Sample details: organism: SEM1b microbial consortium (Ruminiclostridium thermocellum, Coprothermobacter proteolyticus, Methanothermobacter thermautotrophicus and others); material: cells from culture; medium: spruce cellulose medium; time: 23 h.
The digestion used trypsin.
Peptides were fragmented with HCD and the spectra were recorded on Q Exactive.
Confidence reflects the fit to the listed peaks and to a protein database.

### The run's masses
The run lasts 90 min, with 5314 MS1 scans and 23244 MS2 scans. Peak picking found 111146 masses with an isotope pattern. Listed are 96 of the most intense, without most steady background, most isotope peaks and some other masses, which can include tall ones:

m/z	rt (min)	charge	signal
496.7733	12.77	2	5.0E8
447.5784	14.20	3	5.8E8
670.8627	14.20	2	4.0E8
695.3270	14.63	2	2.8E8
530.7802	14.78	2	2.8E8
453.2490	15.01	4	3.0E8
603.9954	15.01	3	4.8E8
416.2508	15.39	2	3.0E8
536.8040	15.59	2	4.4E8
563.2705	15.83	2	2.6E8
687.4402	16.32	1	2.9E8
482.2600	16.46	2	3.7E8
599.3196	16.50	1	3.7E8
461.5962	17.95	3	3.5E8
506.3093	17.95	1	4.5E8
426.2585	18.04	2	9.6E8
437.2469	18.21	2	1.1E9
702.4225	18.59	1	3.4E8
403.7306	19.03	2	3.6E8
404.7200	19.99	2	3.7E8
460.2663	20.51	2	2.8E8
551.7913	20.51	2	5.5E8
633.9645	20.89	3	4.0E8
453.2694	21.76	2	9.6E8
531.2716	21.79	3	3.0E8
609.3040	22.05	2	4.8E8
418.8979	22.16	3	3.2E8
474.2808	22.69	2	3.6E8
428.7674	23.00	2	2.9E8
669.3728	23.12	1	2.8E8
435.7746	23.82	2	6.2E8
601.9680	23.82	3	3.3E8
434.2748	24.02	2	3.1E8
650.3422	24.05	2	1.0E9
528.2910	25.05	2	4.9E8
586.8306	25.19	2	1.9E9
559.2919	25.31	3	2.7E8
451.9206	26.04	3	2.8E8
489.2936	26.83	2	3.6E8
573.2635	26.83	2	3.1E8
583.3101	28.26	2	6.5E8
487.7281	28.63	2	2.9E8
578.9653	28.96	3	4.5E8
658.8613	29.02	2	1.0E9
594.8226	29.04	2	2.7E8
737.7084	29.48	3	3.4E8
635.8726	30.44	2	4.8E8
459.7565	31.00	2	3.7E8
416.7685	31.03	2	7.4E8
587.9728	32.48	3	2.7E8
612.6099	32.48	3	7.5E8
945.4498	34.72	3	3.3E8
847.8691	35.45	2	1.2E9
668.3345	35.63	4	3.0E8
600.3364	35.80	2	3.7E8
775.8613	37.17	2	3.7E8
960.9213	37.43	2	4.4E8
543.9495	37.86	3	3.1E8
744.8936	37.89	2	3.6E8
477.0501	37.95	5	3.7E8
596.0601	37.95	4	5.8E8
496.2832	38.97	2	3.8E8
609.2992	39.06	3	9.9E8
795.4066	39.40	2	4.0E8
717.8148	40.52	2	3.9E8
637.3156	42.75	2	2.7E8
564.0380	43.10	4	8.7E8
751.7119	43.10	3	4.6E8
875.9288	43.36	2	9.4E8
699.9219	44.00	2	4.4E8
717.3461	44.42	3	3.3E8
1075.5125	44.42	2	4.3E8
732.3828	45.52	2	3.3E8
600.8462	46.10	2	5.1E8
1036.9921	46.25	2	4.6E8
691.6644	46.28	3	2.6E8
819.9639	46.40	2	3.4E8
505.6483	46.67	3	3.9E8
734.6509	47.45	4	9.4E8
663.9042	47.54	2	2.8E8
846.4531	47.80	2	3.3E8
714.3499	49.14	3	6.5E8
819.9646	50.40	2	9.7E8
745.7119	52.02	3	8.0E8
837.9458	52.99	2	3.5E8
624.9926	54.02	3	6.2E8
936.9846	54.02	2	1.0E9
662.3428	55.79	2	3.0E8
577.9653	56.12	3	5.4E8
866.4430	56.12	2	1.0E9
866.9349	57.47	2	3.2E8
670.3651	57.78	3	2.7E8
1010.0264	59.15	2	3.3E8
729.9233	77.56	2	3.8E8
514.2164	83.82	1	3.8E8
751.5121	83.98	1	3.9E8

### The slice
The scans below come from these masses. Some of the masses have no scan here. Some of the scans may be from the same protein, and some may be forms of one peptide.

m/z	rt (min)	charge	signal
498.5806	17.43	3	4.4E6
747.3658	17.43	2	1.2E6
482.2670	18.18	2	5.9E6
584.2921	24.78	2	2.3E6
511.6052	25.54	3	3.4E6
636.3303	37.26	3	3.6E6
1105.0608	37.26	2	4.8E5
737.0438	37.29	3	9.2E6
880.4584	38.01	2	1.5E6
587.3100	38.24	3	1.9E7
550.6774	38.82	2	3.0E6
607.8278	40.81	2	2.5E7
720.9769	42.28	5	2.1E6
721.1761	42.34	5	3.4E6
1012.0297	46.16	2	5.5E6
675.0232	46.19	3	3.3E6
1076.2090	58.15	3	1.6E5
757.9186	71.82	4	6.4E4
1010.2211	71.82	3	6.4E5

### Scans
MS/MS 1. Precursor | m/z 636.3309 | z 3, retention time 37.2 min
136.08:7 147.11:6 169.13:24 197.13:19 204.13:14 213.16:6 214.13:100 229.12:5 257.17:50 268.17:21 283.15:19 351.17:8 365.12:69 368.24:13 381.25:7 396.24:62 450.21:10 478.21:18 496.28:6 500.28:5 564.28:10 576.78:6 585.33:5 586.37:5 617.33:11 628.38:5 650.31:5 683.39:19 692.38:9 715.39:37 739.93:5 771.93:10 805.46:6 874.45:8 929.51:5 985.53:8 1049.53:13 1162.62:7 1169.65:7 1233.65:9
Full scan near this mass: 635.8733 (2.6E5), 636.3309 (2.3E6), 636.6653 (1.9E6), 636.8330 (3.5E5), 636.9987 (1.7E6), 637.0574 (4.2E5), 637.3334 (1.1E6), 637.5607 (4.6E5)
What each peak is: y1 at 147.11; int(PV-CO) at 169.13; int(PV) at 197.13; y2 at 204.13; b2 at 214.13; int(LD) at 229.12; int(PVA) at 268.17; y3 at 351.17; b3 at 365.12; int(LPVA) at 381.25; a4 at 450.21; b4 at 478.21; int(PVALD) at 496.28; y5-CH4SO at 500.28; y5 at 564.28; y11-CH4SO 2+ at 585.33; y11 2+ at 617.33; y6-CH4SO at 628.38; y13-CH4SO 2+ at 683.39; y6 at 692.38; y13 2+ at 715.39; y14-CH4SO 2+ at 739.93; y14 2+ at 771.93; y7 at 805.46; y9-CH4SO at 985.53; y9 at 1049.53; y10 at 1162.62; y11-CH4SO at 1169.65; y11 at 1233.65
Leading candidate: RGC[Trioxidation]LPVALDELKNVM[Oxidation]GK (85%)
Protein: Aldehyde-alcohol dehydrogenase (Cthe_0423, A3DCI2, Acetivibrio thermocellus)

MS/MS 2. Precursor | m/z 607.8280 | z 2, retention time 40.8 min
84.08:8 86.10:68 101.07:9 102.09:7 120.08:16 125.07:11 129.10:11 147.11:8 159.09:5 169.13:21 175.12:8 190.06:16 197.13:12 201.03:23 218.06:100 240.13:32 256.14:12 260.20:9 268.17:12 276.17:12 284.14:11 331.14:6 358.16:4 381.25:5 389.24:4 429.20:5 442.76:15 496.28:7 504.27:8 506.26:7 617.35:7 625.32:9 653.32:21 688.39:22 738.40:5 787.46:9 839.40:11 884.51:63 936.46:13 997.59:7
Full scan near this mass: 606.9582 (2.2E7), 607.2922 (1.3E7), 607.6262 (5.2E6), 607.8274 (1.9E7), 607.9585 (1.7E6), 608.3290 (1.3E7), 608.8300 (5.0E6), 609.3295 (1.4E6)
What each peak is: immonium K-NH3 at 84.08; immonium L/I at 86.10; y1-H2O at 129.10; y1 at 147.11; int(PV-CO) at 169.13; a2 at 190.06; int(PV) at 197.13; b2 at 218.06; y2 at 260.20; int(PVA) at 268.17; b3 at 331.14; int(LDE) at 358.16; int(LPVA) at 381.25; y3 at 389.24; int(ALDE) at 429.20; y8 2+ at 442.76; int(PVALD) at 496.28; y4 at 504.27; y5 at 617.35; int(PVALDE) at 625.32; y6 at 688.39; y7 at 787.46; y8 at 884.51; y9 at 997.59
Leading candidate: GC[Carbamidomethyl]LPVALDELK (99%)
Protein: Aldehyde-alcohol dehydrogenase (Cthe_0423, A3DCI2, Acetivibrio thermocellus)

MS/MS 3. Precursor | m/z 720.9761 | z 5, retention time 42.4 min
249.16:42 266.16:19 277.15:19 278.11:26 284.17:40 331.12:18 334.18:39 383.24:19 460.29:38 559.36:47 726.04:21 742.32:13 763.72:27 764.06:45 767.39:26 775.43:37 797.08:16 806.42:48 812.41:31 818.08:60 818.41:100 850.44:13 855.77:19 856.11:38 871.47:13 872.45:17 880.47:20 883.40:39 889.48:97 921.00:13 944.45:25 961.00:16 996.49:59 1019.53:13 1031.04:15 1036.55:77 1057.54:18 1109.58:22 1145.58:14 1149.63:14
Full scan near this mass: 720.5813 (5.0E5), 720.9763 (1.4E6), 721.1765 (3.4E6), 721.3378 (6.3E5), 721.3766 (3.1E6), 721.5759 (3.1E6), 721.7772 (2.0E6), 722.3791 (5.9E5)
What each peak is: int(LY-CO) at 249.16; y2-H2O at 266.16; int(LY) at 277.15; int(YN) at 278.11; y2 at 284.17; int(TDN) at 331.12; y3 at 383.24; b4 at 460.29; b5 at 559.36; y20 3+ at 763.72; y20 3+ isotope at 764.06; b7 at 775.43; y14 2+ at 806.42; y21 3+ at 818.08; y21 3+ isotope at 818.41; y22 3+ at 855.77; y22 3+ isotope at 856.11; b8-H2O at 871.47; b8-NH3 at 872.45; b8 at 889.48; y16 2+ at 921.00; y8 at 944.45; b9-NH3 at 1019.53; y18 2+ at 1031.04; b9 at 1036.55; y9 at 1057.54; b10 at 1149.63
Leading candidate: KAFIVTDNFLYNNGYTKPITDKLDEM[Oxidation]GIVHK (90%)
Protein: Aldehyde-alcohol dehydrogenase (Cthe_0423, A3DCI2, Acetivibrio thermocellus)

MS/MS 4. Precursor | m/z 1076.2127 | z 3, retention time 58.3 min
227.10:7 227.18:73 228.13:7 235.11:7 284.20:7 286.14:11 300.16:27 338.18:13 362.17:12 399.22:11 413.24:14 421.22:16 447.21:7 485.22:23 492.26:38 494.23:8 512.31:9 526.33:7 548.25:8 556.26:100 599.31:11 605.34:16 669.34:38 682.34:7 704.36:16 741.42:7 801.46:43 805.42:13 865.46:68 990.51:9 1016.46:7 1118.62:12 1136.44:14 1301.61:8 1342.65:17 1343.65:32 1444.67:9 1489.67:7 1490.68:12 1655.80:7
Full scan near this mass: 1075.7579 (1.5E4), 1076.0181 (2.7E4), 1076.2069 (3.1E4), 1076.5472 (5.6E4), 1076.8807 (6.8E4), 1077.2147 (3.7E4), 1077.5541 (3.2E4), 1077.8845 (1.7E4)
What each peak is: b2 at 227.18; int(LIG) at 284.20; int(GEV) at 286.14; int(IGE) at 300.16; y2 at 338.18; int(IGEV) at 399.22; int(LIGE) at 413.24; y3-CH4SO at 421.22; y3 at 485.22; y4-CH4SO at 492.26; b5 at 526.33; y4 at 556.26; y5-CH4SO at 605.34; y5 at 669.34; y7-CH4SO at 801.46; y7 at 865.46; y8 at 1016.46; y22 2+ at 1301.61
Leading candidate: ILIGEVTSVDISEEFAHEKLC[Trioxidation]PVLAM[Oxidation]YR (40%)
Protein: Aldehyde-alcohol dehydrogenase (Cthe_0423, A3DCI2, Acetivibrio thermocellus), if the peptide is right

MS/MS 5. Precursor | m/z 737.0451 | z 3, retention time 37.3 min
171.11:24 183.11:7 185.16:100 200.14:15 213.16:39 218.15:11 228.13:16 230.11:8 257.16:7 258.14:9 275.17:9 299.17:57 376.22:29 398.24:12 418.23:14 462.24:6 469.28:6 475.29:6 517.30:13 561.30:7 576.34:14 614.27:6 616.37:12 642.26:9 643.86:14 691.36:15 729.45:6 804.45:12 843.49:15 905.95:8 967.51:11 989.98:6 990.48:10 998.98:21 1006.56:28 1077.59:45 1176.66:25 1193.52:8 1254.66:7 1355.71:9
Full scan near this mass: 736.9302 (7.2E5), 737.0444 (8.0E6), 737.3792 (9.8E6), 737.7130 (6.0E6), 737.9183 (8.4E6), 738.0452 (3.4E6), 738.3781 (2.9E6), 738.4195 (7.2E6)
What each peak is: int(VA) at 171.11; a2 at 185.16; b2 at 213.16; int(TQ) at 230.11; y2-H2O at 257.16; y2-NH3 at 258.14; y2 at 275.17; y3 at 376.22; y4 at 475.29; y5 at 576.34; y6 at 691.36; y7 at 804.45; y17 2+ at 905.95; y8 at 967.51; y19-H2O 2+ at 989.98; y19-NH3 2+ at 990.48; y19 2+ at 998.98; y11 at 1254.66; y12 at 1355.71
Leading candidate: LVADGGFGHTSSLYIDTVTQK (99%)
Protein: Aldehyde-alcohol dehydrogenase (Cthe_0423, A3DCI2, Acetivibrio thermocellus)

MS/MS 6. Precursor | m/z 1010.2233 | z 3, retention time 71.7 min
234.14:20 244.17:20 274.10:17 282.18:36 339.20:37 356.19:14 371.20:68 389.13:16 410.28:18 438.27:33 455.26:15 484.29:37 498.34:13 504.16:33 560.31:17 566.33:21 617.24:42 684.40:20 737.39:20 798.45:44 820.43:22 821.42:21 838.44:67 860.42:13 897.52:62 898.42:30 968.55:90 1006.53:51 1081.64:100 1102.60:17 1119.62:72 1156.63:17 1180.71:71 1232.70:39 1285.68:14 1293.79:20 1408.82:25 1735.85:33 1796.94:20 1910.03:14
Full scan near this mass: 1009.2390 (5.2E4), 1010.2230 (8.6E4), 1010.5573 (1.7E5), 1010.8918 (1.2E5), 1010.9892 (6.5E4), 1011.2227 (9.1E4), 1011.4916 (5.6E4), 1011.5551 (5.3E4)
What each peak is: y2 at 234.14; int(DSA) at 274.10; b3 at 282.18; b4 at 339.20; y3 at 371.20; int(DDSA) at 389.13; a5 at 410.28; b5 at 438.27; y4 at 484.29; b7 at 566.33; y6 at 684.40; b9 at 737.39; y7 at 798.45; b10-H2O at 820.43; b10-NH3 at 821.42; b10 at 838.44; y8 at 897.52; y9 at 968.55; b12 at 1006.53; y10 at 1081.64; b13-NH3 at 1102.60; b13 at 1119.62; y11 at 1180.71; b14 at 1232.70; y12 at 1293.79; y13 at 1408.82; b19 at 1735.85; y17 at 1796.94; y18 at 1910.03
Leading candidate: PAIGVGAGNTPAIIDDSADIVLAVNSIIHSK (99%)
Protein: Aldehyde-alcohol dehydrogenase (Cthe_0423, A3DCI2, Acetivibrio thermocellus)

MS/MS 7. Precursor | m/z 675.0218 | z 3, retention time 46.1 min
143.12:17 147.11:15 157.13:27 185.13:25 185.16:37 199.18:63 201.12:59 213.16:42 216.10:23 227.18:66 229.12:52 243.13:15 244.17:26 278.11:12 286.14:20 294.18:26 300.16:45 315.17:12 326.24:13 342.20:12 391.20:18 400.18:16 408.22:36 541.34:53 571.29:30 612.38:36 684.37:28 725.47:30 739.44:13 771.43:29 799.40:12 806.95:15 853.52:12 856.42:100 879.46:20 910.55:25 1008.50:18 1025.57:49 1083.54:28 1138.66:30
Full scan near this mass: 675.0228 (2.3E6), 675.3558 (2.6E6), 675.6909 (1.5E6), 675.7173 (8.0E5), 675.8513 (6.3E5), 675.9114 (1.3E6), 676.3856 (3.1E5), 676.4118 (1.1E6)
What each peak is: y1 at 147.11; int(LV-CO) at 185.16; a2 at 199.18; int(DL-CO) at 201.12; int(LV) at 213.16; int(NT) at 216.10; b2 at 227.18; int(DL) at 229.12; int(YN) at 278.11; int(TPS) at 286.14; y2 at 294.18; int(VNT) at 315.17; b3 at 326.24; y3-NH3 at 391.20; int(NTPS) at 400.18; y3 at 408.22; y4 at 571.29; y5 at 684.37; y6 at 799.40; y7 at 856.42; y10 at 1083.54
Leading candidate: ILVNTPSSQGGIGDLYNFK (99%)
Protein: Aldehyde-alcohol dehydrogenase (Cthe_0423, A3DCI2, Acetivibrio thermocellus)

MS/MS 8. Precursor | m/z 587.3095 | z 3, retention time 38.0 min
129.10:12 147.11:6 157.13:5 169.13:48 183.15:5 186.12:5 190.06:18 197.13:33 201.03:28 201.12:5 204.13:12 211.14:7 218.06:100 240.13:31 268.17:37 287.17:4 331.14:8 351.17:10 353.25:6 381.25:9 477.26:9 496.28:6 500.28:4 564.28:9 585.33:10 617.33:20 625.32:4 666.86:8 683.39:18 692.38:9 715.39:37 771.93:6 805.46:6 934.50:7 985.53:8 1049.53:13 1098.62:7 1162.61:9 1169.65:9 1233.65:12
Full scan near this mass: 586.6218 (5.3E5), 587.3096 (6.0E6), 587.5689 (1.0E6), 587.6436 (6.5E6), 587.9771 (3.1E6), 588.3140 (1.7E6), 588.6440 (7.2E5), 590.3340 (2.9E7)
Against scan 1, the neutral mass is about 147.06 Da lighter. The peaks in common include scan 1's y6, y7, y9, y10, y11, y11 2+, y13 2+ and y14 2+. Moved by the same mass: that scan's b3 to 218.06 (b2 here), b4 to 331.14 (b3 here).
What each peak is: y1-H2O at 129.10; y1 at 147.11; int(PV-CO) at 169.13; int(LP-CO) at 183.15; y2-H2O at 186.12; a2 at 190.06; int(PV) at 197.13; y2 at 204.13; int(LP) at 211.14; b2 at 218.06; int(PVA) at 268.17; y3-CH4SO at 287.17; b3 at 331.14; y3 at 351.17; int(LPVA) at 381.25; y13 3+ at 477.26; int(PVALD) at 496.28; y5-CH4SO at 500.28; y5 at 564.28; y11-CH4SO 2+ at 585.33; y11 2+ at 617.33; int(PVALDE) at 625.32; y12 2+ at 666.86; y13-CH4SO 2+ at 683.39; y6 at 692.38; y13 2+ at 715.39; y14 2+ at 771.93; y7 at 805.46; y8 at 934.50; y9-CH4SO at 985.53; y9 at 1049.53; y10-CH4SO at 1098.62; y10 at 1162.61; y11-CH4SO at 1169.65; y11 at 1233.65
Leading candidate: GC[Carbamidomethyl]LPVALDELKNVM[Oxidation]GK (99%)
Protein: Aldehyde-alcohol dehydrogenase (Cthe_0423, A3DCI2, Acetivibrio thermocellus)

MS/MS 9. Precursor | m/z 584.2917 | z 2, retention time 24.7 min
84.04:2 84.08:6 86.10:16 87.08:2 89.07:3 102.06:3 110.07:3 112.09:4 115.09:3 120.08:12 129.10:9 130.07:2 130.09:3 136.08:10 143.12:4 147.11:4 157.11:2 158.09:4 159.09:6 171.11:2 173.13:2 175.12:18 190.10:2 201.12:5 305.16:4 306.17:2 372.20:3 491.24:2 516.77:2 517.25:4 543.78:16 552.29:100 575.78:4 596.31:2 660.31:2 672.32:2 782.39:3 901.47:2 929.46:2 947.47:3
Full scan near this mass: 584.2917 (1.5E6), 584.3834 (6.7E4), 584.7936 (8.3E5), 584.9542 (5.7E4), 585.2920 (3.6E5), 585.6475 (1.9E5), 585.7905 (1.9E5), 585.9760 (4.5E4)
What each peak is: immonium E-H2O at 84.04; immonium L/I at 86.10; immonium E at 102.06; immonium R-NH3 at 112.09; immonium F at 120.08; y1-H2O at 157.11; y1-NH3 at 158.09; immonium W at 159.09; y1 at 175.12; y2-NH3 at 305.16; a3 at 372.20; y3-NH3 at 491.24; parent-CH4SO 2+ at 552.29; parent-NH3 2+ at 575.78; b5-CH4SO at 596.31; b5 at 660.31; b6-CH4SO at 782.39; b7-CH4SO at 929.46; y7-CH4SO at 947.47
Leading candidate: RENM[Oxidation]LWFR (90%)
Protein: Aldehyde-alcohol dehydrogenase (Cthe_0423, A3DCI2, Acetivibrio thermocellus)

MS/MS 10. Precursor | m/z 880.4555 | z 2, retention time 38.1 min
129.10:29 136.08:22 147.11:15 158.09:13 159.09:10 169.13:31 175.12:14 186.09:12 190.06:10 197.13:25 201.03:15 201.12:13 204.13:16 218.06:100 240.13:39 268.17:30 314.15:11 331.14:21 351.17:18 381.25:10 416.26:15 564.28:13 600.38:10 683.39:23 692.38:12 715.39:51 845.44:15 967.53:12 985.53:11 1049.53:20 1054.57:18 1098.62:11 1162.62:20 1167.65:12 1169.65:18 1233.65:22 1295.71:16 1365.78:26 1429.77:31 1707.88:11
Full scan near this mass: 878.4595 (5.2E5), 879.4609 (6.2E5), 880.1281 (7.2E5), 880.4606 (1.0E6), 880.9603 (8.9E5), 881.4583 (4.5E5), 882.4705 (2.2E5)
Same neutral mass as scan 8, at another charge and at about the same time. Shared peaks include that scan's y2, y3, y5, y6, y9, y10, y11 and y13 2+.
What each peak is: y1-H2O at 129.10; y1 at 147.11; int(PV-CO) at 169.13; a2 at 190.06; int(PV) at 197.13; y2 at 204.13; b2 at 218.06; int(PVA) at 268.17; b3 at 331.14; y3 at 351.17; int(LPVA) at 381.25; y5 at 564.28; y13-CH4SO 2+ at 683.39; y6 at 692.38; y13 2+ at 715.39; y9-CH4SO at 985.53; y9 at 1049.53; y10-CH4SO at 1098.62; y10 at 1162.62; y11-CH4SO at 1169.65; y11 at 1233.65; y13-CH4SO at 1365.78; y13 at 1429.77
Leading candidate: GC[Carbamidomethyl]LPVALDELKNVM[Oxidation]GK (99%)
Protein: Aldehyde-alcohol dehydrogenase (Cthe_0423, A3DCI2, Acetivibrio thermocellus)

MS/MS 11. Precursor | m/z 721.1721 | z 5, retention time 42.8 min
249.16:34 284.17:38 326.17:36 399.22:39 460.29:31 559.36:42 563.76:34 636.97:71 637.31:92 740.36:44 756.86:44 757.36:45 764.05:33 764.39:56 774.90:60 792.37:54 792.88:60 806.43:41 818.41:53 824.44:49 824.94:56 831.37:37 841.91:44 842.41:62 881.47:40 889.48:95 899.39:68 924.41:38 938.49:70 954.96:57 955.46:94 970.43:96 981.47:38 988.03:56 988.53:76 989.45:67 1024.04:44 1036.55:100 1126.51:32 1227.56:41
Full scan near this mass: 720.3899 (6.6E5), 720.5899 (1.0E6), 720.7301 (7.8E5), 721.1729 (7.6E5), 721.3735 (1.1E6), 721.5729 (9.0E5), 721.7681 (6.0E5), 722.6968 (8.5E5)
Against scan 3, this peptide measures about 0.98 Da heavier. Shared peaks include scan 3's b4, b5, b8, b9, y2 and y14 2+. Shifted by that mass, divided by the ion's charge: scan 3's y20 3+ to 764.05, y21 3+ to 818.41.
What each peak is: y2 at 284.17; b4 at 460.29; b5 at 559.36; y20 3+ at 764.05; y20 3+ isotope at 764.39; y14 2+ at 806.43; y21 3+ at 818.41; b8 at 889.48; b9 at 1036.55
Leading candidate: KAFIVTDNFLYNN[Deamidated]GYTKPITDKLDEM[Oxidation]GIVHK (65%) / KAFIVTDNFLYN[Deamidated]NGYTKPITDKLDEM[Oxidation]GIVHK (15%)
Protein: Aldehyde-alcohol dehydrogenase (Cthe_0423, A3DCI2, Acetivibrio thermocellus), if the peptide is right

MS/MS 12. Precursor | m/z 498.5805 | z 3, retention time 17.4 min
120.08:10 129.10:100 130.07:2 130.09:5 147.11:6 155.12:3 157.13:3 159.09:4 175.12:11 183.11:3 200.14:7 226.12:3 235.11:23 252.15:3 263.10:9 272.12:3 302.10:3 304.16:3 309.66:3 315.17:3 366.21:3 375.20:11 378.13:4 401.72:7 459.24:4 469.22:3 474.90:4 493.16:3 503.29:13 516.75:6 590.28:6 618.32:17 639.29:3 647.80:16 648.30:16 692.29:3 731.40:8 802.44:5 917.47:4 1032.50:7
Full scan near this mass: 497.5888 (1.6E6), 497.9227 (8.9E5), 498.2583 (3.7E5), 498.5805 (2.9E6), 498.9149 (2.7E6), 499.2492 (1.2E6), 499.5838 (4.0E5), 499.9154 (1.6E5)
What each peak is: immonium F at 120.08; y1 at 175.12; b2-NH3 at 183.11; b2 at 200.14; int(DF-CO) at 235.11; y4 2+ at 252.15; int(DF) at 263.10; int(DDA) at 302.10; y2 at 304.16; y5 2+ at 309.66; b3 at 315.17; y6 2+ at 366.21; y3 at 375.20; int(DFD) at 378.13; y7 2+ at 401.72; y8 2+ at 459.24; y12 3+ at 474.90; int(DFDD) at 493.16; y4 at 503.29; y9 2+ at 516.75; y10 2+ at 590.28; y5 at 618.32; y11-NH3 2+ at 639.29; y11 2+ at 647.80; y11 2+ isotope at 648.30; b6 at 692.29; y6 at 731.40; y7 at 802.44; y8 at 917.47; y9 at 1032.50
Leading candidate: AKDFDDALDKAER (99%)
Protein: Aldehyde-alcohol dehydrogenase (Cthe_0423, A3DCI2, Acetivibrio thermocellus)

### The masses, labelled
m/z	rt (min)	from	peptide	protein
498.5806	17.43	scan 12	AKDFDDALDKAER	Aldehyde-alcohol dehydrogenase (A3DCI2)
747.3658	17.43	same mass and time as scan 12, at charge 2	AKDFDDALDKAER	Aldehyde-alcohol dehydrogenase (A3DCI2)
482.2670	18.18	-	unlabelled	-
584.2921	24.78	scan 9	RENM[Oxidation]LWFR	Aldehyde-alcohol dehydrogenase (A3DCI2)
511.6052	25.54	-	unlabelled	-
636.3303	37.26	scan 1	RGC[Trioxidation]LPVALDELKNVM[Oxidation]GK	Aldehyde-alcohol dehydrogenase (A3DCI2)
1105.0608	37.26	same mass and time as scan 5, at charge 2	LVADGGFGHTSSLYIDTVTQK	Aldehyde-alcohol dehydrogenase (A3DCI2)
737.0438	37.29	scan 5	LVADGGFGHTSSLYIDTVTQK	Aldehyde-alcohol dehydrogenase (A3DCI2)
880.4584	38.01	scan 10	GC[Carbamidomethyl]LPVALDELKNVM[Oxidation]GK	Aldehyde-alcohol dehydrogenase (A3DCI2)
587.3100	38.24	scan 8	GC[Carbamidomethyl]LPVALDELKNVM[Oxidation]GK	Aldehyde-alcohol dehydrogenase (A3DCI2)
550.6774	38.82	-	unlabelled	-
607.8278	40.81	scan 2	GC[Carbamidomethyl]LPVALDELK	Aldehyde-alcohol dehydrogenase (A3DCI2)
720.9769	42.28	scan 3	KAFIVTDNFLYNNGYTKPITDKLDEM[Oxidation]GIVHK	Aldehyde-alcohol dehydrogenase (A3DCI2)
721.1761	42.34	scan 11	KAFIVTDNFLYNN[Deamidated]GYTKPITDKLDEM[Oxidation]GIVHK (uncertain)	Aldehyde-alcohol dehydrogenase (A3DCI2), if the peptide is right
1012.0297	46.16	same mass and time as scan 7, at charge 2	ILVNTPSSQGGIGDLYNFK	Aldehyde-alcohol dehydrogenase (A3DCI2)
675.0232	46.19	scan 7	ILVNTPSSQGGIGDLYNFK	Aldehyde-alcohol dehydrogenase (A3DCI2)
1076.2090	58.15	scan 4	ILIGEVTSVDISEEFAHEKLC[Trioxidation]PVLAM[Oxidation]YR (only a guess)	Aldehyde-alcohol dehydrogenase (A3DCI2), if the peptide is right
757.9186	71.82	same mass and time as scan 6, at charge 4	PAIGVGAGNTPAIIDDSADIVLAVNSIIHSK	Aldehyde-alcohol dehydrogenase (A3DCI2)
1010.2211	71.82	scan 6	PAIGVGAGNTPAIIDDSADIVLAVNSIIHSK	Aldehyde-alcohol dehydrogenase (A3DCI2)

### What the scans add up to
- Scans 1, 2, 3, 5, 6, 7, 8, 9, 10 and 12: 9 peptides of Aldehyde-alcohol dehydrogenase (Cthe_0423, A3DCI2, Acetivibrio thermocellus). These scans cover residues 214-244, 352-385, 400-418, 454-461, 470-486 and 488-518 of its 873 residues. Scans 4 and 11 may belong here too.